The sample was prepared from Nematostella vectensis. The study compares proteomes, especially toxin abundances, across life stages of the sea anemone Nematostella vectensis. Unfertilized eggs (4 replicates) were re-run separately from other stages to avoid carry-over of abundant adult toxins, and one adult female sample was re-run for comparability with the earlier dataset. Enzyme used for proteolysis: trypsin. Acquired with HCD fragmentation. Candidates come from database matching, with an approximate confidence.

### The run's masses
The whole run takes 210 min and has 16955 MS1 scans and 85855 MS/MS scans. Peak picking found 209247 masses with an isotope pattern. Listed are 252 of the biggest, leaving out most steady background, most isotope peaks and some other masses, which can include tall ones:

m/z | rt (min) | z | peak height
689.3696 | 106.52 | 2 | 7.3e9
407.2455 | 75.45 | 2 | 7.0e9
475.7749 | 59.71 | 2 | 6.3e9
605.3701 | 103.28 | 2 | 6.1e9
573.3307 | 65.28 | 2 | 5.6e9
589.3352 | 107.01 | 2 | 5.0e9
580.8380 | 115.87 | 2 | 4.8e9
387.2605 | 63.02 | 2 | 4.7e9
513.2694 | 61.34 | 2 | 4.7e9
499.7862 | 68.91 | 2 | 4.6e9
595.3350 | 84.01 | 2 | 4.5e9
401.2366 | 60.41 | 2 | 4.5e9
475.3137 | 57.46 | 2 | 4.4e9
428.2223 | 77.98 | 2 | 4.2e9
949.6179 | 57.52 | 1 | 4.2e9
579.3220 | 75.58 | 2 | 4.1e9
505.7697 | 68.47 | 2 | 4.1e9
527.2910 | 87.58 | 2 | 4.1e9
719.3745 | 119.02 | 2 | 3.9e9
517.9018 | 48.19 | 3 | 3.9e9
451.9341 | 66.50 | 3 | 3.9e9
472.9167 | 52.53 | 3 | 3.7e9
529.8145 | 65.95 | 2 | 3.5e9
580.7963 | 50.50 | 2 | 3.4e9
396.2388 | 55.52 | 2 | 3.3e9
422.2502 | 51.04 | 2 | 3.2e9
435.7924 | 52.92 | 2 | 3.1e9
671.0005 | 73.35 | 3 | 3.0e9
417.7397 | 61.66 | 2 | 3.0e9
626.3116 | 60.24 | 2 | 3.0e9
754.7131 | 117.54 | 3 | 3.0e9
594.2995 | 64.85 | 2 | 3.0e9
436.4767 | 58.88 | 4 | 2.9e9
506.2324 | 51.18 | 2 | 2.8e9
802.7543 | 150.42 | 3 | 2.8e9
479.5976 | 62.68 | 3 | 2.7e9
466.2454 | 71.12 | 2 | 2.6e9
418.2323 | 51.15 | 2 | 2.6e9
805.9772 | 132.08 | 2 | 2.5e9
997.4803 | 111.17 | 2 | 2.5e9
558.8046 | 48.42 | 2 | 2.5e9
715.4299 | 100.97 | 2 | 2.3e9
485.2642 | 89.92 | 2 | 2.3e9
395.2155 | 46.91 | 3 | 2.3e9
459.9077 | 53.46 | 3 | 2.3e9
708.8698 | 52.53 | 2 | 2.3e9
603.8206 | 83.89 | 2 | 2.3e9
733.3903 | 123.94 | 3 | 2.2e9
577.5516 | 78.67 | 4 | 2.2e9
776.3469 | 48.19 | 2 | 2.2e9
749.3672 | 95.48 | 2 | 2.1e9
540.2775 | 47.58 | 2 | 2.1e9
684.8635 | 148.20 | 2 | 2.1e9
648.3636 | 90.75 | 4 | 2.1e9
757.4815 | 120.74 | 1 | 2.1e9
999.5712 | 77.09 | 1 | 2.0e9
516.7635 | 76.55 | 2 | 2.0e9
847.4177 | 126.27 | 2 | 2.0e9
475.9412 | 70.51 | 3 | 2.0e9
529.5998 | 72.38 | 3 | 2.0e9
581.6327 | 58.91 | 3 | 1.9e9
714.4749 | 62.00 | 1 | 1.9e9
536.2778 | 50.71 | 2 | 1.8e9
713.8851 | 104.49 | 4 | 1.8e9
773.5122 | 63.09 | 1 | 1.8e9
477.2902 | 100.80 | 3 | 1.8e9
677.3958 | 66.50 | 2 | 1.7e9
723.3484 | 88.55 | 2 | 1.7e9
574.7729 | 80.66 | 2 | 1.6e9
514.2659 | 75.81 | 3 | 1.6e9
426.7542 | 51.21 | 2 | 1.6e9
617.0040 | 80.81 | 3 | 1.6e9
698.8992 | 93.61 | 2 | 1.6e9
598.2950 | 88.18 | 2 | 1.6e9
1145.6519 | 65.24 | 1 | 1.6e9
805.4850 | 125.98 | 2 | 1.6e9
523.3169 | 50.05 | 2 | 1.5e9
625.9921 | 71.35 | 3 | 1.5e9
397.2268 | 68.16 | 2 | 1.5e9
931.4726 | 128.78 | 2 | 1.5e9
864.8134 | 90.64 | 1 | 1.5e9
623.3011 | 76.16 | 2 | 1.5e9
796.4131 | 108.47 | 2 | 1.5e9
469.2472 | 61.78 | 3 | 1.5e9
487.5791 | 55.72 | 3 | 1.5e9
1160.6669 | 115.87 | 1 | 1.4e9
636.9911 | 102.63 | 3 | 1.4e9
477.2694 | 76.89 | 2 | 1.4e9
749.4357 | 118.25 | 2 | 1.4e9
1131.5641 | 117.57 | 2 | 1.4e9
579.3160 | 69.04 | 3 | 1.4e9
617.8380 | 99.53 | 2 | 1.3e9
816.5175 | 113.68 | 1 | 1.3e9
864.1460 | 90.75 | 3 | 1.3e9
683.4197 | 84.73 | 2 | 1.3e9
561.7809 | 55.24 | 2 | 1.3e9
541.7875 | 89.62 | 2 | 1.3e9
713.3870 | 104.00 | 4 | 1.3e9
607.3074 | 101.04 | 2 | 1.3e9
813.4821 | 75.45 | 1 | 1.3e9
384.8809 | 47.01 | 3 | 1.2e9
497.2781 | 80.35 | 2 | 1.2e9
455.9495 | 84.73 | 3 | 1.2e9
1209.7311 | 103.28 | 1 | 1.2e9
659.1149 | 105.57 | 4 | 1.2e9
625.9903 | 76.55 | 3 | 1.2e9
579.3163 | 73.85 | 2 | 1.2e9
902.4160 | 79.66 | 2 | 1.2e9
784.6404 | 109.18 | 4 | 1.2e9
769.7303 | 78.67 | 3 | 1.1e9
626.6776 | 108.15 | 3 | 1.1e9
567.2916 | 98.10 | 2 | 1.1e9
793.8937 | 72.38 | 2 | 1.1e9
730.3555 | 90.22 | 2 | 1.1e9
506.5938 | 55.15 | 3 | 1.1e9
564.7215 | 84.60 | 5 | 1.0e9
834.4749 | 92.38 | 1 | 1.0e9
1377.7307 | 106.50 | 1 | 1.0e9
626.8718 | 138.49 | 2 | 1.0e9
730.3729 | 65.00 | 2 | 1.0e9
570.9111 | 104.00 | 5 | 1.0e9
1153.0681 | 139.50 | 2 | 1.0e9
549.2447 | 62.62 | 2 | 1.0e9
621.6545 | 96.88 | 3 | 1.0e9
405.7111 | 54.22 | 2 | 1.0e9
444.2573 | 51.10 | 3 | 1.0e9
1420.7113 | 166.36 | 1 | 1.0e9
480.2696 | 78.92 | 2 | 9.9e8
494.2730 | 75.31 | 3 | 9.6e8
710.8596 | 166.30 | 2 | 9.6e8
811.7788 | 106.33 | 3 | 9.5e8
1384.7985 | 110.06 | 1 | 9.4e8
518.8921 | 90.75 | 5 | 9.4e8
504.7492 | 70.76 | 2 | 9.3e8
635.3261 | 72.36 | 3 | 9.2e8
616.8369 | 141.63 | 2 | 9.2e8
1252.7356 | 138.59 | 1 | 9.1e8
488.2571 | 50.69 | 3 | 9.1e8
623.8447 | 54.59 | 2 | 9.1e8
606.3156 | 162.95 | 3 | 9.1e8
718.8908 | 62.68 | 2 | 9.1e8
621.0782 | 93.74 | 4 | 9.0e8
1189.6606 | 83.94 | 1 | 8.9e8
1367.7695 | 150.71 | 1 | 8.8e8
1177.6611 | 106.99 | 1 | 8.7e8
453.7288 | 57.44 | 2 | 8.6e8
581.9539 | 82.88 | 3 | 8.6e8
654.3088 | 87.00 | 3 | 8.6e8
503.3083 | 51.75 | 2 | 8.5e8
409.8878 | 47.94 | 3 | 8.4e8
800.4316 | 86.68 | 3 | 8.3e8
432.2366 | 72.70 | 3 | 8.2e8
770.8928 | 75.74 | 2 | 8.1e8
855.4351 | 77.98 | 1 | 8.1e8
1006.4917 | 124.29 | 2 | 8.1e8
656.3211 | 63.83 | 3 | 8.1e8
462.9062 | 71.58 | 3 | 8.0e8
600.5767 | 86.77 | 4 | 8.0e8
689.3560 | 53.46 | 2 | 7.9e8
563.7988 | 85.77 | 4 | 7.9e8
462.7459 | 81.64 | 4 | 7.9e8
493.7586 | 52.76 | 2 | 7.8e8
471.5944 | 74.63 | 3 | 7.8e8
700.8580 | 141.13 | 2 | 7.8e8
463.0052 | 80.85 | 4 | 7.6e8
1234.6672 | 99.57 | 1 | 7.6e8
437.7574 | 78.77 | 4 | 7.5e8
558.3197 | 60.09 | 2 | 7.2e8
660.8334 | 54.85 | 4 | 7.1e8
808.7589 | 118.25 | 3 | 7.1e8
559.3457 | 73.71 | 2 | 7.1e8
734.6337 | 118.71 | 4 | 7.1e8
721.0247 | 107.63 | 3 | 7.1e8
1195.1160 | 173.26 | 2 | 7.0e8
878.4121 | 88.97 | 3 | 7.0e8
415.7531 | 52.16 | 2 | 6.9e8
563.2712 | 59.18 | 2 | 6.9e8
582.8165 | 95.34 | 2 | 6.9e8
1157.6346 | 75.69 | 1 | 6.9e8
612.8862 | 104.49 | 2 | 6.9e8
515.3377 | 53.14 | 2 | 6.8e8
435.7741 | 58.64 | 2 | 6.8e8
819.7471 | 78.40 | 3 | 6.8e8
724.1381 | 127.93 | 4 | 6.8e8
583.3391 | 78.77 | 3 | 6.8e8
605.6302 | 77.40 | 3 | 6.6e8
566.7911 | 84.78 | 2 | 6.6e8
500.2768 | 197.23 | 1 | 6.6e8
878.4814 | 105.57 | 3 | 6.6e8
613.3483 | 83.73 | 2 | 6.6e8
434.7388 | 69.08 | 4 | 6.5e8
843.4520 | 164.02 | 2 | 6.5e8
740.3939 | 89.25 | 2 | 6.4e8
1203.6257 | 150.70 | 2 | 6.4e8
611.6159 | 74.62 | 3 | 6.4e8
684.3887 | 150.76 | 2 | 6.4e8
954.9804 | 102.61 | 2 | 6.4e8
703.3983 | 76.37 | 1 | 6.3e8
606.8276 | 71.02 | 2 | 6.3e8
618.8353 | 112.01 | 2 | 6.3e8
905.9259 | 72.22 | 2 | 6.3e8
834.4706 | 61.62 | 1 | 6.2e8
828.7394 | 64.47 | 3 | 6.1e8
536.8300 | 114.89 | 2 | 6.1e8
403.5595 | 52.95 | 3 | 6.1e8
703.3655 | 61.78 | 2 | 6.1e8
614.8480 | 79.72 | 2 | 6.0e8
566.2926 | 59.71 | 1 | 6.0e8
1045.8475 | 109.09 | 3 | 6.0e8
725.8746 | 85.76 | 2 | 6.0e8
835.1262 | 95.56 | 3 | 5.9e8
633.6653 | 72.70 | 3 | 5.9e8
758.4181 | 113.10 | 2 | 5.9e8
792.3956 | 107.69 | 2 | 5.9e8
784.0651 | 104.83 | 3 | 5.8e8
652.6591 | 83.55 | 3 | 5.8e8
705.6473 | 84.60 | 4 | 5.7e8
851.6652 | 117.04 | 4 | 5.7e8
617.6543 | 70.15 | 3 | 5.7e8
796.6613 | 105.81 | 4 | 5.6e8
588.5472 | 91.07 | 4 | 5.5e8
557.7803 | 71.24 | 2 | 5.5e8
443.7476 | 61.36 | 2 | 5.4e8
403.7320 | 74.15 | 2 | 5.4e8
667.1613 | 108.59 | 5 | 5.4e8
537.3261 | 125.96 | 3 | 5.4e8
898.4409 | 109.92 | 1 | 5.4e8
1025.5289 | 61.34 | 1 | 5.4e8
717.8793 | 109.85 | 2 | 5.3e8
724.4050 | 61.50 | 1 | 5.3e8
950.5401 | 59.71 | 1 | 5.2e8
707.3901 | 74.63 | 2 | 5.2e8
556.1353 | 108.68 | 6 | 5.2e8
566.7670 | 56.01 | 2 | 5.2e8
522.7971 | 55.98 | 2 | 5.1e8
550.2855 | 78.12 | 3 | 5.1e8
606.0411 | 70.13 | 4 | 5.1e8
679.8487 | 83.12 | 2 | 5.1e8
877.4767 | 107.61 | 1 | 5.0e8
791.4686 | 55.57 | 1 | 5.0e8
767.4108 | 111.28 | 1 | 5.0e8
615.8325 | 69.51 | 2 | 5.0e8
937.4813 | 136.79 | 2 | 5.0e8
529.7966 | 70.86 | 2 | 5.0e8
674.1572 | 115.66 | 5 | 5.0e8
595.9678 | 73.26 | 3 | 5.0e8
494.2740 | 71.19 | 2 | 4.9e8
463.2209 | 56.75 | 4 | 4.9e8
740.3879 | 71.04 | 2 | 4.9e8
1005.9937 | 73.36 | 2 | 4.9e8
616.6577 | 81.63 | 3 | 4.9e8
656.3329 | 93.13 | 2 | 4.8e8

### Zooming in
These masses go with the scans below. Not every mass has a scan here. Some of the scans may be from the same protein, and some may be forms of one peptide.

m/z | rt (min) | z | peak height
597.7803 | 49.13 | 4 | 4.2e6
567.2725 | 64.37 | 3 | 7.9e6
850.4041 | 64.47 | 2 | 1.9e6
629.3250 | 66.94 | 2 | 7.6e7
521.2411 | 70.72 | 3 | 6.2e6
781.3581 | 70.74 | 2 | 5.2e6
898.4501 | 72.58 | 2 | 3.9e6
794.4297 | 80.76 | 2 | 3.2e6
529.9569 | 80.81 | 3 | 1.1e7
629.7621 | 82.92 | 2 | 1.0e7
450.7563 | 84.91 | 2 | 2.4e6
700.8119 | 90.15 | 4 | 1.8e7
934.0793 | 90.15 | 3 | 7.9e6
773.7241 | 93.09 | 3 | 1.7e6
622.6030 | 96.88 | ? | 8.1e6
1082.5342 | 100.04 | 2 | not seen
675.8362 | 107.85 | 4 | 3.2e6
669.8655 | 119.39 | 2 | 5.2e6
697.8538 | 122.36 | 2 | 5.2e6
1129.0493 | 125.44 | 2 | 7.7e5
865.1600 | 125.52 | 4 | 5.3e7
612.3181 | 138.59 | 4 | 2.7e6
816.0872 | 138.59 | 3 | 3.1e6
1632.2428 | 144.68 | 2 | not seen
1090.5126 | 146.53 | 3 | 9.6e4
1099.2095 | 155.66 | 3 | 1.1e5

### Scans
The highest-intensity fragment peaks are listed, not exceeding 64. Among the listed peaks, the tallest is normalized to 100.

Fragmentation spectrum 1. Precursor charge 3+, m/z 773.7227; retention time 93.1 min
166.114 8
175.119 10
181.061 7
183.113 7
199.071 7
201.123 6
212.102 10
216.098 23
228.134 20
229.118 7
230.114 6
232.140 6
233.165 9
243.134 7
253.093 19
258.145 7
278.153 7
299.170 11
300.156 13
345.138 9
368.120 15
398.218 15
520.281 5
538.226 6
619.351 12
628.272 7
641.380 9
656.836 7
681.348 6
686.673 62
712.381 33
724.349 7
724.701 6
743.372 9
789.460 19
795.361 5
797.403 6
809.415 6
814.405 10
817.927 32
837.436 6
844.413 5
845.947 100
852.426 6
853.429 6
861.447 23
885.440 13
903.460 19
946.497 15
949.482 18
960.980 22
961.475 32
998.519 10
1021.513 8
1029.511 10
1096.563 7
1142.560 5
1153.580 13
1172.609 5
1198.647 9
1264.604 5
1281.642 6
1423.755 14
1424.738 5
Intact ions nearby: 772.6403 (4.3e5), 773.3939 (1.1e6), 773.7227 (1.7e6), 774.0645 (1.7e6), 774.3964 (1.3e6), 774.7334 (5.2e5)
Best match: FLHDDPYIQPYVQEIERR at M+1
Probability correct: 90%
From: 1,4-alpha-glucan branching enzyme (NEMVEDRAFT_v1g165393, A7S1S6)
Ion assignments:
y1 +R 175.119
y2^2 +R 166.114
y13^2 845.947
y14^2 +D 903.460
y15^2 +D 960.980
y16^2 +H 1029.511
y16^3 686.673
b3 +FLH 398.218
b5 +DD 628.272
y9-17 1172.609
y13-17^2 837.436
a2 233.165
int HDD 368.120
y15^2 M+1 961.475

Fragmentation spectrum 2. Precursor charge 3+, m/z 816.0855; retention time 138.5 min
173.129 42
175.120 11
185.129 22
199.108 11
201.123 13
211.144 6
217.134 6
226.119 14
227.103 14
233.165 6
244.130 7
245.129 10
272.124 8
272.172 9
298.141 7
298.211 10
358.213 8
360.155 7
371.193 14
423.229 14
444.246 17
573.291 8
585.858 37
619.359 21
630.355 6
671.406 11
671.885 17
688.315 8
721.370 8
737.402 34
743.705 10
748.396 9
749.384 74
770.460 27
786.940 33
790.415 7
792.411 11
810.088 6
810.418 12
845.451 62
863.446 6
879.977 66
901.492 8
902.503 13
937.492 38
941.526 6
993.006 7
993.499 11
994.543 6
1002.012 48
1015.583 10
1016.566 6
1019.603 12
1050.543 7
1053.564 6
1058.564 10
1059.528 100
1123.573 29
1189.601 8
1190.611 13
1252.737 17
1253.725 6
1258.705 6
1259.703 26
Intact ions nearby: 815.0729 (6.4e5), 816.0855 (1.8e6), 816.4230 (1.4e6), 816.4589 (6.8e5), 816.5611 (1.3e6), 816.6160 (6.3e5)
Best match: SLKDEDWVMGDIVWTLINRR
Probability correct: 90%
From: 1,4-alpha-glucan branching enzyme (NEMVEDRAFT_v1g165393, A7S1S6)
Ion assignments:
y1 +R 175.120
y9^2 585.858
y11^2 +GD 671.885
y12^2 +M 737.402
y13^2 +V 786.940
y14^2 +W 879.977
y15^2 +D 937.492
y16^2 +E 1002.012
y17^2 +D 1059.528
y18^2 +K 1123.573
y18^3 749.384
b2 +SL 201.123
b4 +KD 444.246
b5 +E 573.291
b6 +D 688.315
y7-17 941.526
y16-17^2 993.499
a2 173.129
precursor-18^3 810.088
precursor-17^3 810.418
int KD 244.130

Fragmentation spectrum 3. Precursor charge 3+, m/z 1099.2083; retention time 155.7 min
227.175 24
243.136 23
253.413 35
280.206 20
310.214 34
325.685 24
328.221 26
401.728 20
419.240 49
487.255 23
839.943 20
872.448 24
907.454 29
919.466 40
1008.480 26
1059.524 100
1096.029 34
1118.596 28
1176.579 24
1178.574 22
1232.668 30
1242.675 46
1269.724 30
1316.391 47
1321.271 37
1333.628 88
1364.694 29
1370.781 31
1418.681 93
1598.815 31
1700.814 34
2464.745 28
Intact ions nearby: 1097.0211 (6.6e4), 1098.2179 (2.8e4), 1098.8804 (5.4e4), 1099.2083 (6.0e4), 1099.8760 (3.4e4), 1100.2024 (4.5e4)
Best match: LITMGLGGEAYLNFIGN[+0.9840]EFGHPEWLDFPR at M+1
Probability correct: 50%
Other possibilities: LITMGLGGEAYLN[+0.9840]FIGNEFGHPEWLDFPR at M+1, 35%; other, 15%
From: 1,4-alpha-glucan branching enzyme (NEMVEDRAFT_v1g165393, A7S1S6)
Ion assignments (best match):
y3 +FPR 419.240
y8 1059.524
y19^2 1176.579
y23^2 1333.628
y25^2 +GL 1418.681
b2 +LI 227.175
b3 +T 328.221
b9 872.448
y9-18 1178.574
b3-18 310.214

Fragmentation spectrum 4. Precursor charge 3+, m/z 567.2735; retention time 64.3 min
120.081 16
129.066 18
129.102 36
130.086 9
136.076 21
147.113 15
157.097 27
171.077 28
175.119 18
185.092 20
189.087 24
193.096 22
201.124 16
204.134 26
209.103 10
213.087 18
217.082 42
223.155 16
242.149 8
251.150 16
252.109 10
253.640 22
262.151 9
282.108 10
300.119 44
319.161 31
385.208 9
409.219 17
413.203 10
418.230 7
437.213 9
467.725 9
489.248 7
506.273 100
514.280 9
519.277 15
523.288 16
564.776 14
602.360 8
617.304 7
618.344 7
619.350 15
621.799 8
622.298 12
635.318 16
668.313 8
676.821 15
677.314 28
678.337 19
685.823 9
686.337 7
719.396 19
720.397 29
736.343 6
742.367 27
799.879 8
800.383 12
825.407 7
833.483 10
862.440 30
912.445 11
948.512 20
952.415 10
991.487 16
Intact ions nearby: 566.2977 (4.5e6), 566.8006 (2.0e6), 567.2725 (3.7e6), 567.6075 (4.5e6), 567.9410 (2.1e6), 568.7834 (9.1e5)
Best match: TDIQNHEGGLEPFSR
Probability correct: 99%
From: 1,4-alpha-glucan branching enzyme (NEMVEDRAFT_v1g165393, A7S1S6)
Ion assignments:
y1 +R 175.119
y2 +S 262.151
y3 +F 409.219
y4 +P 506.273
y4^2 253.640
y5 +E 635.318
y8 +GGL 862.440
y9 +E 991.487
y10^2 +H 564.776
y11^2 +N 621.799
y12^2 +Q 685.823
y13^2 +I 742.367
y14^2 +D 799.879
b2 +TD 217.082
b9 952.415
y4-17 489.248
y5-18 617.304
y12-18^2 676.821
y12-17^2 677.314
a2 189.087
imm(F) 120.081
y11^2 M+1 622.298
y14^2 M+1 800.383

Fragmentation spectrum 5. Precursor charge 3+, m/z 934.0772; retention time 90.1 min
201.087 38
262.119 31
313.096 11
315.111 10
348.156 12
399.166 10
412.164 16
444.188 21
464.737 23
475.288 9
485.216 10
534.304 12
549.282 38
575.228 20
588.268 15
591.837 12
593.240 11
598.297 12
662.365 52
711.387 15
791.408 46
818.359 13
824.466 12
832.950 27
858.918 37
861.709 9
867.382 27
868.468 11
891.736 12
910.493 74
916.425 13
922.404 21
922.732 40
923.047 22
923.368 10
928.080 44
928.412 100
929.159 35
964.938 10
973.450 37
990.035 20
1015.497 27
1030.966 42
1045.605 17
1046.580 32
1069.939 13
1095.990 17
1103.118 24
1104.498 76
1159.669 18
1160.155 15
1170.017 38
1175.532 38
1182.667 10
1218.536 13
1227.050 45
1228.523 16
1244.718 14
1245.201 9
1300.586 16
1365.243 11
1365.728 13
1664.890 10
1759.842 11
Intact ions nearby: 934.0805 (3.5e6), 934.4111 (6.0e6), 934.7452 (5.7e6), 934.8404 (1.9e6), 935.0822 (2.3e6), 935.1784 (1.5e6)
Best match: EAFNMFDNDRNGTIC[+57.0215]SHELGSVMR
Probability correct: 99%
From: EF-hand domain-containing protein (NEMVEDRAFT_v1g236522, A7RPP0)
Ion assignments:
y5 549.282
y6 +L 662.365
y7 +E 791.408
y8^2 +H 464.737
y9 +S 1015.497
y10 +C[+57.0215] 1175.532
y10^2 588.268
y15^2 858.918
y16^2 +D 916.425
y17^2 +N 973.450
y18^2 +D 1030.966
y19^2 +F 1104.498
y20^2 +M 1170.017
y21^2 +N 1227.050
y21^3 818.359
y22^2 +F 1300.586
y22^3 867.382
b2 +EA 201.087
b3 +F 348.156
b5 +NM 593.240
b18^2 1069.939
y17-17^2 964.938
y19-17^2 1095.990
y21-17^2 1218.536
b4-18 444.188
b5-18 575.228
precursor-18^3 928.080
precursor-17^3 928.412
int FN 262.119

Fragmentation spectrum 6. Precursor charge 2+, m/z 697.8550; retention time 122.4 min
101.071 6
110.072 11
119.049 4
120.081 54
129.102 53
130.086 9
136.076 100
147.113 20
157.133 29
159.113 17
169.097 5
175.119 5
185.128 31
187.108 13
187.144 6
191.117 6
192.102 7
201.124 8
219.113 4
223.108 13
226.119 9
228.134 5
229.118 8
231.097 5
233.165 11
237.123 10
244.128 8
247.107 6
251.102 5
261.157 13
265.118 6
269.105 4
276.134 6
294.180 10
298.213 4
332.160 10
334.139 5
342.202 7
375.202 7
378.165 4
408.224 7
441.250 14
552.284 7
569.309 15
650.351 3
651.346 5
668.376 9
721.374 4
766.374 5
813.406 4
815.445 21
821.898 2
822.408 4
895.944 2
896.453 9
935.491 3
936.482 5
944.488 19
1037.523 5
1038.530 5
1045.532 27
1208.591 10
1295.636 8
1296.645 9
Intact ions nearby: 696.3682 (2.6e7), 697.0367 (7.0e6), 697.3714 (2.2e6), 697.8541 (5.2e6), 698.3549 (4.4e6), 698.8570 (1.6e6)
Best match: VSYTEFVQFFK
Probability correct: 99%
From: EF-hand domain-containing protein (NEMVEDRAFT_v1g236522, A7RPP0)
Ion assignments:
y1 +K 147.113
y2 +F 294.180
y3 +F 441.250
y4 +Q 569.309
y5 +V 668.376
y6 +F 815.445
y6^2 408.224
y7 +E 944.488
y8 +T 1045.532
y9 +Y 1208.591
y10 +S 1295.636
b2 +VS 187.108
y1-18 129.102
y1-17 130.086
y4-17 552.284
y5-17 651.346
b2-18 169.097
b3-18 332.160
a2 159.113
int SY-28 223.108
int VQ 228.134
int TE 231.097
int YT-28 237.123
int YT-18 247.107
int SY 251.102
int YT 265.118
int QF 276.134
int FVQ 375.202
int TEF 378.165
imm(Q) 101.071
imm(F) 120.081
imm(Y) 136.076
y10 M+1 1296.645

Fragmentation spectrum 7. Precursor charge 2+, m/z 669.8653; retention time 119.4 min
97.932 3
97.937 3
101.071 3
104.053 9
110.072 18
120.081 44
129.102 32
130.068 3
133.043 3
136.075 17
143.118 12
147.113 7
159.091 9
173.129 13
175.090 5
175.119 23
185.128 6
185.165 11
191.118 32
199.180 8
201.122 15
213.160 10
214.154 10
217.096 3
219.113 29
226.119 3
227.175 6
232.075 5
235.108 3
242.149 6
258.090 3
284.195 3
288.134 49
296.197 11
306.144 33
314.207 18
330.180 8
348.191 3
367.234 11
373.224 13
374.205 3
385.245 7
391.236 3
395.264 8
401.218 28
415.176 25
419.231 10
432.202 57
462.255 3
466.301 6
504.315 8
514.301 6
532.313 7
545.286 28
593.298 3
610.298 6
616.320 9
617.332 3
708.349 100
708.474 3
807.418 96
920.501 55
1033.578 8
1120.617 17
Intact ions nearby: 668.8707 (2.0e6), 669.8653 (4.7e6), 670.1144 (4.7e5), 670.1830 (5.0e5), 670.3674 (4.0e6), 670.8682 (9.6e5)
Best match: AFSLLVYIPC[+57.0215]R
Probability correct: 99%
From: 1,4-alpha-glucan branching enzyme (NEMVEDRAFT_v1g165393, A7S1S6)
Ion assignments:
y1 +R 175.119
y3 +PC[+57.0215] 432.202
y4 +I 545.286
y5 +Y 708.349
y6 +V 807.418
y7 +L 920.501
y8 +L 1033.578
y9 +S 1120.617
b2 +AF 219.113
b3 +S 306.144
b4 +L 419.231
b5 +L 532.313
y3-17 415.176
b3-18 288.134
b4-18 401.218
b5-18 514.301
a2 191.118
a4 391.236
a5 504.315
int SL-28 173.129
int LV-28 185.165
int LL-28 199.180
int SL 201.122
int LV 213.160
int FS-18 217.096
int LL 227.175
int FS 235.108
int PC[+57.0215] 258.090
int SLL-18 296.197
int SLL 314.207
int FSL-18 330.180
int FSL 348.191
int YIP 374.205
imm(F) 120.081
imm(C(cam)) 133.043
imm(Y) 136.075

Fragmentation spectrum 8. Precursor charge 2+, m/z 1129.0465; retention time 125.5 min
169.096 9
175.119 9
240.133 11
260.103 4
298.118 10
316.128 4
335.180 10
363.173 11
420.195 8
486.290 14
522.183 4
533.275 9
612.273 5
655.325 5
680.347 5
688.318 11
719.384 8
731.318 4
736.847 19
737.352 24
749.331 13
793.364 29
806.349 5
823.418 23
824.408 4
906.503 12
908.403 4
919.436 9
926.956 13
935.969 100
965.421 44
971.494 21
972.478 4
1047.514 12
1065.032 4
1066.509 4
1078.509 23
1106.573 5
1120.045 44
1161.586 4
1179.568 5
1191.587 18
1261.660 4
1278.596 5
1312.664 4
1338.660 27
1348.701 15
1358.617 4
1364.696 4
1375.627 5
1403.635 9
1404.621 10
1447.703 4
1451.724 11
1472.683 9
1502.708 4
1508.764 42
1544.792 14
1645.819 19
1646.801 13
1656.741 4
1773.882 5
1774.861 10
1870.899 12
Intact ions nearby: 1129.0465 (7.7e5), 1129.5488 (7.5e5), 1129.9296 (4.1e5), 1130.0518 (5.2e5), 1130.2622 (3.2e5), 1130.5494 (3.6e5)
Best match: EWAPGAHGLFLIGDFNGWNR
Probability correct: 99%
From: a variant or close relative of 1,4-alpha-glucan branching enzyme (NEMVEDRAFT_v1g165393, A7S1S6)
Ion assignments:
y1 +R 175.119
y6 793.364
y7 +D 908.403
y8 +G 965.421
y9 +I 1078.509
y10 +L 1191.587
y11 +F 1338.660
y12 +L 1451.724
y13 +G 1508.764
y14 +H 1645.819
y14^2 823.418
y16 +GA 1773.882
y17 +P 1870.899
y17^2 935.969
y18^2 +A 971.494
b2 +EW 316.128
b6 612.273
b7 +H 749.331
b8 +G 806.349
b9 +L 919.436
b10 +F 1066.509
y17-18^2 926.956
b2-18 298.118
b7-18 731.318
b11-18 1161.586
precursor-18^2 1120.045
int AP 169.096
int PGAHG 420.195

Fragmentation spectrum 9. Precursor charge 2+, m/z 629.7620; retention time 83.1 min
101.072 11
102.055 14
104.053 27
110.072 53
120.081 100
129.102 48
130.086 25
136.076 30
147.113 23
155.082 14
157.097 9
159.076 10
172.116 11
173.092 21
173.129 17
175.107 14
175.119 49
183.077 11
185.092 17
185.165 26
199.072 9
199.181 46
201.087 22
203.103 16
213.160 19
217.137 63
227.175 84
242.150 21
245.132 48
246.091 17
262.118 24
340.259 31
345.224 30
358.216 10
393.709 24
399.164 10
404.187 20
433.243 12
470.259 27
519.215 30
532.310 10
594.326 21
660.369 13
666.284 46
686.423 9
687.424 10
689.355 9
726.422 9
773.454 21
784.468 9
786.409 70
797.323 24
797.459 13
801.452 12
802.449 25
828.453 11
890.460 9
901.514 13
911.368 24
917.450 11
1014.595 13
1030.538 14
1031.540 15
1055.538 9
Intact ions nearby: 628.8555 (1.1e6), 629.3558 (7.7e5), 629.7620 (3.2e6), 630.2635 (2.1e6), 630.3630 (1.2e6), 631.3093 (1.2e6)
Best match: EAFNMFDNDR
Probability correct: 99%
From: EF-hand domain-containing protein (NEMVEDRAFT_v1g236522, A7RPP0)
Ion assignments:
y1 +R 175.119
y3 +ND 404.187
y4 +D 519.215
y5 +F 666.284
y6 +M 797.323
y6^2 399.164
y7 +N 911.368
b2 +EA 201.087
b2-18 183.077
a1 102.055
a2 173.092
imm(M) 104.053
imm(F) 120.081

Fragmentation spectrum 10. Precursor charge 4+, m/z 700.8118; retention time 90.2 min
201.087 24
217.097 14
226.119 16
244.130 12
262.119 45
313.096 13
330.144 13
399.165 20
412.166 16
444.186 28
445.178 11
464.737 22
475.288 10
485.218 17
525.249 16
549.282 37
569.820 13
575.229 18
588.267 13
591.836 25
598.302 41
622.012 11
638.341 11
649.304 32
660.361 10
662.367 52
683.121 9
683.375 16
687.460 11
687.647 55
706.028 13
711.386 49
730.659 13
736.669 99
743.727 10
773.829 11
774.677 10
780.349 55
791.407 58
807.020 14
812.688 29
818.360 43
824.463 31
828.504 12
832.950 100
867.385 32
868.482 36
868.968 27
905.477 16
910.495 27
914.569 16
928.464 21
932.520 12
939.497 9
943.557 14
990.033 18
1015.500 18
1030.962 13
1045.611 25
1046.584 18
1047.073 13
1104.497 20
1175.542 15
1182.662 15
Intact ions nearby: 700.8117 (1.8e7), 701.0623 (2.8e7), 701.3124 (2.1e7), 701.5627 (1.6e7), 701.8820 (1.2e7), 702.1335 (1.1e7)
Same neutral mass as scan 5, at another charge and at about the same time. The peaks in common include scan 5's y7, y8^2, y9, y10^2, y18^2, y19^2, y21^3 and y22^3.
Best match: EAFNMFDNDRNGTIC[+57.0215]SHELGSVMR
Probability correct: 99%
From: EF-hand domain-containing protein (NEMVEDRAFT_v1g236522, A7RPP0)
Ion assignments:
y5 549.282
y6 +L 662.367
y7 +E 791.407
y8 +H 928.464
y8^2 464.737
y9 +S 1015.500
y10^2 +C[+57.0215] 588.267
y17^3 649.304
y18^2 +D 1030.962
y18^3 687.647
y19^2 +F 1104.497
y19^3 736.669
y20^3 +M 780.349
y21^3 +N 818.360
y22^3 +F 867.385
b2 +EA 201.087
b3-18 330.144
b4-18 444.186
b5-18 575.229
int GSV-18 226.119
int GSV 244.130
int FN 262.119

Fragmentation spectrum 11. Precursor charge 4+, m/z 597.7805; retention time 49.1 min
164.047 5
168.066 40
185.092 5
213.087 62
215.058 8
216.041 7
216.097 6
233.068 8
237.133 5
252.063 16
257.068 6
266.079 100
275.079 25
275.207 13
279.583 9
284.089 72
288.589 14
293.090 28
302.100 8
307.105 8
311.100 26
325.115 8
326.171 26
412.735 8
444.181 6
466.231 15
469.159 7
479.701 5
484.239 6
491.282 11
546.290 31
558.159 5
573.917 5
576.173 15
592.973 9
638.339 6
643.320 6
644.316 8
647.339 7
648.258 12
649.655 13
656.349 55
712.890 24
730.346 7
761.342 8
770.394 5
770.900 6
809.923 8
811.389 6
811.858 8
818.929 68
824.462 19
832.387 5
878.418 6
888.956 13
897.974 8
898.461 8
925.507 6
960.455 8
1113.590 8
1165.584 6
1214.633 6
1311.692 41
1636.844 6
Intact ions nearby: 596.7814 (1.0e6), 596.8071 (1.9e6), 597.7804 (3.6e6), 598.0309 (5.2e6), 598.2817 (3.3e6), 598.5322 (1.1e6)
Best match: no confident match

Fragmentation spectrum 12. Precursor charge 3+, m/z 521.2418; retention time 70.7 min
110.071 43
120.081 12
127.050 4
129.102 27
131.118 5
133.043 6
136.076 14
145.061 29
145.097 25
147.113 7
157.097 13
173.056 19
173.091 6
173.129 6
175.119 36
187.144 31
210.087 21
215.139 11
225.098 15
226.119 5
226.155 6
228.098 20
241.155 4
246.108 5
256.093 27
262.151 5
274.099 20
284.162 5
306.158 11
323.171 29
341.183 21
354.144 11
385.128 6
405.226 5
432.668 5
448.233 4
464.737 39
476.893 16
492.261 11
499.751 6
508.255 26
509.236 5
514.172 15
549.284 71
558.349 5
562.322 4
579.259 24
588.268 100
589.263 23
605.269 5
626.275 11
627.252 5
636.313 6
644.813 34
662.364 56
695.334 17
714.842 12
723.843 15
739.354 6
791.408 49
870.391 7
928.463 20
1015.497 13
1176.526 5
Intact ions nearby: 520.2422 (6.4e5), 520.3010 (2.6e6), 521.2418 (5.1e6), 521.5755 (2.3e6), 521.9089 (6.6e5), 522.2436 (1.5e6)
Compared with scan 5, the neutral mass is about 1238.51 Da lighter. Shared peaks include scan 5's y5, y6, y7, y8^2, y9 and y10^2.
Best match: N[+0.9840]GTIC[+57.0215]SHELGSVMR
Probability correct: 99%
From: EF-hand domain-containing protein (NEMVEDRAFT_v1g236522, A7RPP0)
Ion assignments:
y1 +R 175.119
y2 +M 306.158
y3 +V 405.226
y4 +S 492.261
y5 +G 549.284
y6 +L 662.364
y7 +E 791.408
y8 +H 928.463
y8^2 464.737
y9 +S 1015.497
y9^2 508.255
y10^2 +C[+57.0215] 588.268
y11^2 +I 644.813
y12^2 +T 695.334
y13^2 +G 723.843
b2 +N[+0.9840]G 173.056
b3 +T 274.099
b11^2 579.259
y6-17^2 323.171
y13-18^2 714.842
b3-18 256.093
a2 145.061
a3 246.108
int TI-28 187.144
int TI 215.139
int SH 225.098
int SHE 354.144
int C[+57.0215]SH 385.128
int C[+57.0215]SHE 514.172
imm(H) 110.071
imm(C(cam)) 133.043

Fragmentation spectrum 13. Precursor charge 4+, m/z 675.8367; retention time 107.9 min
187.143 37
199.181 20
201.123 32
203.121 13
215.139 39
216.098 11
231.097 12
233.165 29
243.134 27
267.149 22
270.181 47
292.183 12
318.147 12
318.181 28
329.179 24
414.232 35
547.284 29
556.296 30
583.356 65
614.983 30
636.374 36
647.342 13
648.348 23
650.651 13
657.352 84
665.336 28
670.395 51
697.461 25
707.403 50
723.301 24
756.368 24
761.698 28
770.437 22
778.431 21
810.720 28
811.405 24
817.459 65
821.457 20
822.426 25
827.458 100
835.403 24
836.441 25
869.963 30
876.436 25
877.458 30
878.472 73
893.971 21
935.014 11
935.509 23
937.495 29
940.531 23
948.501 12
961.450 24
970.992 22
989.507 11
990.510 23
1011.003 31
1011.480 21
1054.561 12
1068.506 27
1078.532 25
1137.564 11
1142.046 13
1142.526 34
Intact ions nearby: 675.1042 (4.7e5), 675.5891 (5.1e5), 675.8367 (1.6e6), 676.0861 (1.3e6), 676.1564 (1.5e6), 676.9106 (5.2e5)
Best match: unknown

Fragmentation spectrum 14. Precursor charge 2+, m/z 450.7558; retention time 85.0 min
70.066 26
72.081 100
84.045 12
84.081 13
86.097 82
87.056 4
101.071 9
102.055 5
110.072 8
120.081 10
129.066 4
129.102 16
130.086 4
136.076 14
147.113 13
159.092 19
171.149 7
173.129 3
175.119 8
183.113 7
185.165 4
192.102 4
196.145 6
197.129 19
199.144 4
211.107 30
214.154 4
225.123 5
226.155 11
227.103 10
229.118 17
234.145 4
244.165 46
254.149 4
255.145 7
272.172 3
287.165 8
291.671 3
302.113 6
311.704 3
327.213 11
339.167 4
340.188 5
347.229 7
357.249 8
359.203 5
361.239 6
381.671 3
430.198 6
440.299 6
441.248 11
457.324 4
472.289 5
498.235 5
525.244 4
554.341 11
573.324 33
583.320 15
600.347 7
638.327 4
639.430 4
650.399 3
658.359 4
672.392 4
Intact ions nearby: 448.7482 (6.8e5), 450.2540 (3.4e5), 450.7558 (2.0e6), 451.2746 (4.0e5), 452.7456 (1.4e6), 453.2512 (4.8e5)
Best match: [+42.0106]-SVVPELSK
Probability correct: 99%
From: 1,4-alpha-glucan branching enzyme (NEMVEDRAFT_v1g165393, A7S1S6)
Ion assignments:
y1 +K 147.113
y2 +S 234.145
y3 +L 347.229
y5 +PE 573.324
y5^2 287.165
y6 +V 672.392
b2 +[+42.0106]-SV 229.118
y1-18 129.102
y1-17 130.086
b2-18 211.107
a1 102.055
int VV-28 171.149
int VP 197.129
int VV 199.144
int PE 227.103
int PEL 340.188
imm(P) 70.066
imm(V) 72.081
imm(E-18) 84.045
imm(K-17) 84.081
imm(L/I) 86.097

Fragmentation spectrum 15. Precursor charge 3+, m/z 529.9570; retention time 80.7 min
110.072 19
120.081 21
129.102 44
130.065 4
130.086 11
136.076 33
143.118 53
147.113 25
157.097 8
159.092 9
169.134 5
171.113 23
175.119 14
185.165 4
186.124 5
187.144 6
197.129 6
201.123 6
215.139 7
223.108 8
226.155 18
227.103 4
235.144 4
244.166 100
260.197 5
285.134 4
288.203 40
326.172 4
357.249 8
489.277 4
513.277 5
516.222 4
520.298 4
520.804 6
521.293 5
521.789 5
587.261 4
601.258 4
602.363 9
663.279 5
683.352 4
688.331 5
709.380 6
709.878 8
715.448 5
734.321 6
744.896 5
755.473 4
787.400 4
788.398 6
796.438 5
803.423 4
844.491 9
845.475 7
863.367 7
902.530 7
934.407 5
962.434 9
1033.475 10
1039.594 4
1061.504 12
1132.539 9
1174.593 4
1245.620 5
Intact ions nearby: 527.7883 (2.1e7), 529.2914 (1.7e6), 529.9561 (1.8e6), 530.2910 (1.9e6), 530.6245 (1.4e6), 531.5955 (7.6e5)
Best match: VASYQHFAEVVIPK
Probability correct: 99%
From: 1,4-alpha-glucan branching enzyme (NEMVEDRAFT_v1g165393, A7S1S6)
Ion assignments:
y1 +K 147.113
y2 +P 244.166
y3 +I 357.249
y7 755.473
y8 +F 902.530
y9 +H 1039.594
y9^2 520.298
y12^2 +SYQ 709.380
y13^2 +A 744.896
b2 +VA 171.113
b9 1033.475
b10 +V 1132.539
y1-18 129.102
y1-17 130.086
y2-18 226.155
a2 143.118
int HF 285.134
int SYQH 516.222
imm(H) 110.072
imm(F) 120.081
imm(Y) 136.076
y12^2 M+1 709.878

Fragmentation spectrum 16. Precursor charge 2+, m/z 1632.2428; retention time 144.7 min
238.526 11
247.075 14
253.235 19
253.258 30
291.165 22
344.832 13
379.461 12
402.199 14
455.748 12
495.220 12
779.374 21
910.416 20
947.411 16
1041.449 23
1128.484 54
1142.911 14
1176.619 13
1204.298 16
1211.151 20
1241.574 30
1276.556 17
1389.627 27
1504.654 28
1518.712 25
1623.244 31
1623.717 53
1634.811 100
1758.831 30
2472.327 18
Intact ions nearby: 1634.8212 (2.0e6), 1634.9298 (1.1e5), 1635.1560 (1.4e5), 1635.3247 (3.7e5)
Best match: DMIASADKDASGNIDLQEFLSMMC[+57.0215]TVQSGK at M+1
Probability correct: 90%
From: EF-hand domain-containing protein (NEMVEDRAFT_v1g236522, A7RPP0)
Ion assignments:
y3 +SGK 291.165
y7 779.374
y8 +M 910.416
y9 +M 1041.449
y10 +S 1128.484
y11 +L 1241.574
y15 1758.831
b2 +DM 247.075
b9 947.411
b13 1276.556
b14 +I 1389.627
b15 +D 1504.654
y4-17 402.199
precursor-17^2 1623.244

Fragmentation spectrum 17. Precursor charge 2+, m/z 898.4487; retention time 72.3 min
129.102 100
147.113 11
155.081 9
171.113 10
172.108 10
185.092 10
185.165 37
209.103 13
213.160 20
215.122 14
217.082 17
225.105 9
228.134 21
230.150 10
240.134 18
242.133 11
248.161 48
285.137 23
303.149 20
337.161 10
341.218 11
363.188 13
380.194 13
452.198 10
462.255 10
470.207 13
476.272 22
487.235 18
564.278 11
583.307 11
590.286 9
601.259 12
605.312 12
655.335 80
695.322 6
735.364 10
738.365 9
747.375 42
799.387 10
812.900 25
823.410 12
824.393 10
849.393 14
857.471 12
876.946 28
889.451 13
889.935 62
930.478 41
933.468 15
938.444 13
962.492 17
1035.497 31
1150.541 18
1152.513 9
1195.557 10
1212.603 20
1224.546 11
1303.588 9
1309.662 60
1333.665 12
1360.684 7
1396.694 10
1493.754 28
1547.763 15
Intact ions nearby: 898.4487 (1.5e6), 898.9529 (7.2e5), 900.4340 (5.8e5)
Best match: none found

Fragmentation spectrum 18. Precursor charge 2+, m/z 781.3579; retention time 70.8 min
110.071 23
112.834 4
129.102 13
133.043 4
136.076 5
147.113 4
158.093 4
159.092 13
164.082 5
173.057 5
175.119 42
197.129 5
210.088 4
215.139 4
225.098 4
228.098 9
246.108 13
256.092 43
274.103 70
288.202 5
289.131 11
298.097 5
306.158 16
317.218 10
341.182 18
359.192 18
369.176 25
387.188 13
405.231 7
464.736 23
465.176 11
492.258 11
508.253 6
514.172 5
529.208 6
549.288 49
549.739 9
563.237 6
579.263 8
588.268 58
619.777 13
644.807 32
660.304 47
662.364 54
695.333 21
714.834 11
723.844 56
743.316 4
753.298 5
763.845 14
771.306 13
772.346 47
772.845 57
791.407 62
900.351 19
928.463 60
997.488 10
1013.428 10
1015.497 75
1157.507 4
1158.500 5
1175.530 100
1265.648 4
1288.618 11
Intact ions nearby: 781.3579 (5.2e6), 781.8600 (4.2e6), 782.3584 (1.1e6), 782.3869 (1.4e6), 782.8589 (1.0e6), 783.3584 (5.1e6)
The same neutral mass as scan 12, in a different charge state and at about the same time. Recurring here: that scan's y8, y8^2, y9, y9^2, y10^2, y11^2, y12^2 and y13^2.
Best match: N[+0.9840]GTIC[+57.0215]SHELGSVMR
Probability correct: 99%
From: EF-hand domain-containing protein (NEMVEDRAFT_v1g236522, A7RPP0)
Ion assignments:
y1 +R 175.119
y2 +M 306.158
y3 +V 405.231
y4 +S 492.258
y6 +LG 662.364
y7 +E 791.407
y8 +H 928.463
y8^2 464.736
y9 +S 1015.497
y9^2 508.253
y10 +C[+57.0215] 1175.530
y10^2 588.268
y11 +I 1288.618
y11^2 644.807
y12^2 +T 695.333
y13^2 +G 723.844
b2 +N[+0.9840]G 173.057
b3 +T 274.103
b4 +I 387.188
b7 +C[+57.0215]SH 771.306
b8 +E 900.351
b9 +L 1013.428
y1-17 158.093
y2-17 289.131
y9-18 997.488
y10-17 1158.500
y10-18^2 579.263
y13-18^2 714.834
b3-18 256.092
b4-18 369.176
b5-18 529.208
b7-18 753.298
b12-18^2 619.777
a3 246.108
a4 359.192
a7 743.316
precursor-18^2 772.346
precursor-17^2 772.845
int TI-18 197.129
int TI 215.139
int SH 225.098
int C[+57.0215]SHE 514.172
imm(H) 110.071
imm(C(cam)) 133.043

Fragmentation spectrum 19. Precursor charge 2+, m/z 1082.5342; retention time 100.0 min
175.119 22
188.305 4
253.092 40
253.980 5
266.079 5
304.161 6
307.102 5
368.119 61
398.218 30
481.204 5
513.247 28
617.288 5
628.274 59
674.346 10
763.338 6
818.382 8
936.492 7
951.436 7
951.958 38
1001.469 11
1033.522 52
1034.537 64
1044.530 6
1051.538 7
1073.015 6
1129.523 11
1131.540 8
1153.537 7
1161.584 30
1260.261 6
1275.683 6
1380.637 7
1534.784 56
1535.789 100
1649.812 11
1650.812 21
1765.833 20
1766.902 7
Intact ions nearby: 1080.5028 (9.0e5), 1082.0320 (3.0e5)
Best match: FLHDDPYIQPYVQEIER at M+2
Probability correct: 99%
From: 1,4-alpha-glucan branching enzyme (NEMVEDRAFT_v1g165393, A7S1S6)
Ion assignments:
y1 +R 175.119
y2 +E 304.161
y5 +QEI 674.346
y8 +PYV 1033.522
y9 +Q 1161.584
y12 +PYI 1534.784
y13 +D 1649.812
b3 +FLH 398.218
b4 +D 513.247
b5 +D 628.274
b8 +PYI 1001.469
b9 +Q 1129.523
precursor-17^2 1073.015
int HD 253.092
int HDD 368.119
int LHDD 481.204
int PYVQE 617.288
y12 M+1 1535.789
y13 M+1 1650.812

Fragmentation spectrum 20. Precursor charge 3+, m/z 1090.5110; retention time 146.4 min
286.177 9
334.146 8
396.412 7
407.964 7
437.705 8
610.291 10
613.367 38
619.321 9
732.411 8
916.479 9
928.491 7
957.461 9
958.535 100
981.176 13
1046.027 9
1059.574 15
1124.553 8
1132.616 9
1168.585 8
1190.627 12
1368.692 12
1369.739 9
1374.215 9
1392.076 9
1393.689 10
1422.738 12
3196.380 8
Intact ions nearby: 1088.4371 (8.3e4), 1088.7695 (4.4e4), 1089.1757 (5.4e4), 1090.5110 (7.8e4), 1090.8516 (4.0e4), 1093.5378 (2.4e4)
Best match: TIAFWLMDKEMYTNMSDMTPFTPIIDR at M+2
Probability correct: 60%
Other possibilities: TIAFWLMDKEMYTN[+0.9840]MSDMTPFTPIIDR at M+1, 30%
The extra dalton could be deamidation or an isotope peak.
From: 1,4-alpha-glucan branching enzyme (NEMVEDRAFT_v1g165393, A7S1S6)
Ion assignments (best match):
y5 613.367
y8 +PFT 958.535
y9 +T 1059.574
y10 +M 1190.627
b3 +TIA 286.177
b5 +FW 619.321
b6 +L 732.411

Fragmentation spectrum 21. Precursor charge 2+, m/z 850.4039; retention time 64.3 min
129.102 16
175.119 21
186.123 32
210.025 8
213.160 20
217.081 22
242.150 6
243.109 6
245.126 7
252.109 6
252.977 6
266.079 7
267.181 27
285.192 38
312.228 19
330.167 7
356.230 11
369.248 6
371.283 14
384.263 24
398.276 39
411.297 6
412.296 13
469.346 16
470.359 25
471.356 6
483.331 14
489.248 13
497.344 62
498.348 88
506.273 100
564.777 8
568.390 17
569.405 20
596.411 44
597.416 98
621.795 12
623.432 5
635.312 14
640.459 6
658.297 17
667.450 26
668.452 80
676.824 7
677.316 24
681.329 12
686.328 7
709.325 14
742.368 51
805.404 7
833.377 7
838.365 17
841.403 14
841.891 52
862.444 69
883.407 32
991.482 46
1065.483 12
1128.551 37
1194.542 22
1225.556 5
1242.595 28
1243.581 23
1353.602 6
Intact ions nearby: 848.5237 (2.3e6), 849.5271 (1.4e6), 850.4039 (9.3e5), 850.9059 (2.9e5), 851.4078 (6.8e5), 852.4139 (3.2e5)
Same neutral mass as scan 4, in a different charge state and at about the same time. The peaks in common include scan 4's y1, y4, y5, y8, y9, y10^2, y11^2 and y13^2.
Best match: TDIQNHEGGLEPFSR
Probability correct: 99%
From: 1,4-alpha-glucan branching enzyme (NEMVEDRAFT_v1g165393, A7S1S6)
Ion assignments:
y1 +R 175.119
y4 +PFS 506.273
y5 +E 635.312
y8 +GGL 862.444
y9 +E 991.482
y10 +H 1128.551
y10^2 564.777
y11 +N 1242.595
y11^2 621.795
y13^2 +IQ 742.368
b2 +TD 217.081
b3 +I 330.167
b6 +QNH 709.325
b7 +E 838.365
b10 +GGL 1065.483
b11 +E 1194.542
y2-17 245.126
y4-17 489.248
y11-17 1225.556
y12-17 1353.602
y12-18^2 676.824
y12-17^2 677.316
a6 681.329
precursor-18^2 841.403
precursor-17^2 841.891

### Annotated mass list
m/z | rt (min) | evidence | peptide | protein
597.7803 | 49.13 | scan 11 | unknown | -
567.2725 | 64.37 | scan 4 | TDIQNHEGGLEPFSR | 1,4-alpha-glucan branching enzyme (A7S1S6)
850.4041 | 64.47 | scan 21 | TDIQNHEGGLEPFSR | 1,4-alpha-glucan branching enzyme (A7S1S6)
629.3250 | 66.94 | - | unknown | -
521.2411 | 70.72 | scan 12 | N[+0.9840]GTIC[+57.0215]SHELGSVMR | EF-hand domain-containing protein (A7RPP0)
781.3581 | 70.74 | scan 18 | N[+0.9840]GTIC[+57.0215]SHELGSVMR | EF-hand domain-containing protein (A7RPP0)
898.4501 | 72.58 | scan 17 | unknown | -
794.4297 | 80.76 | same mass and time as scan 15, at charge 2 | VASYQHFAEVVIPK | 1,4-alpha-glucan branching enzyme (A7S1S6)
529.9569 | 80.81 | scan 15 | VASYQHFAEVVIPK | 1,4-alpha-glucan branching enzyme (A7S1S6)
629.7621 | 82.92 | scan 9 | EAFNMFDNDR | EF-hand domain-containing protein (A7RPP0)
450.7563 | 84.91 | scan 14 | [+42.0106]-SVVPELSK | 1,4-alpha-glucan branching enzyme (A7S1S6)
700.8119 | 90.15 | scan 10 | EAFNMFDNDRNGTIC[+57.0215]SHELGSVMR | EF-hand domain-containing protein (A7RPP0)
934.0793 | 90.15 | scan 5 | EAFNMFDNDRNGTIC[+57.0215]SHELGSVMR | EF-hand domain-containing protein (A7RPP0)
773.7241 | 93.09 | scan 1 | FLHDDPYIQPYVQEIERR at M+1 | 1,4-alpha-glucan branching enzyme (A7S1S6)
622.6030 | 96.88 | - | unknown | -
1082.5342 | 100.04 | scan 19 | FLHDDPYIQPYVQEIER at M+2 | 1,4-alpha-glucan branching enzyme (A7S1S6)
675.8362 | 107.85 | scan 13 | unknown | -
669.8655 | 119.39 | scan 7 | AFSLLVYIPC[+57.0215]R | 1,4-alpha-glucan branching enzyme (A7S1S6)
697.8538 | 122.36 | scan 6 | VSYTEFVQFFK | EF-hand domain-containing protein (A7RPP0)
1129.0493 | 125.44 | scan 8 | EWAPGAHGLFLIGDFNGWNR | a variant or close relative of 1,4-alpha-glucan branching enzyme (A7S1S6)
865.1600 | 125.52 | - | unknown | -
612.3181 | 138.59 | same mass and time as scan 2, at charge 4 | SLKDEDWVMGDIVWTLINRR | 1,4-alpha-glucan branching enzyme (A7S1S6)
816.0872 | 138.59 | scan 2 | SLKDEDWVMGDIVWTLINRR | 1,4-alpha-glucan branching enzyme (A7S1S6)
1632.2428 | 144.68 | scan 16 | DMIASADKDASGNIDLQEFLSMMC[+57.0215]TVQSGK at M+1 | EF-hand domain-containing protein (A7RPP0)
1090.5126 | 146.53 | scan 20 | TIAFWLMDKEMYTNMSDMTPFTPIIDR at M+2 (uncertain) | 1,4-alpha-glucan branching enzyme (A7S1S6)
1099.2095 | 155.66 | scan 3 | LITMGLGGEAYLNFIGN[+0.9840]EFGHPEWLDFPR at M+1 (uncertain) | 1,4-alpha-glucan branching enzyme (A7S1S6)

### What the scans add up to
- Scans 1, 2, 3, 4, 7, 8, 14, 15, 19, 20 and 21: 10 peptides of 1,4-alpha-glucan branching enzyme (NEMVEDRAFT_v1g165393, A7S1S6) or of its close relatives.
- Scans 5, 6, 9, 10, 12, 16 and 18: 5 peptides of EF-hand domain-containing protein (NEMVEDRAFT_v1g236522, A7RPP0). These scans cover residues 15-38, 51-80 and 135-145 of its 148 residues.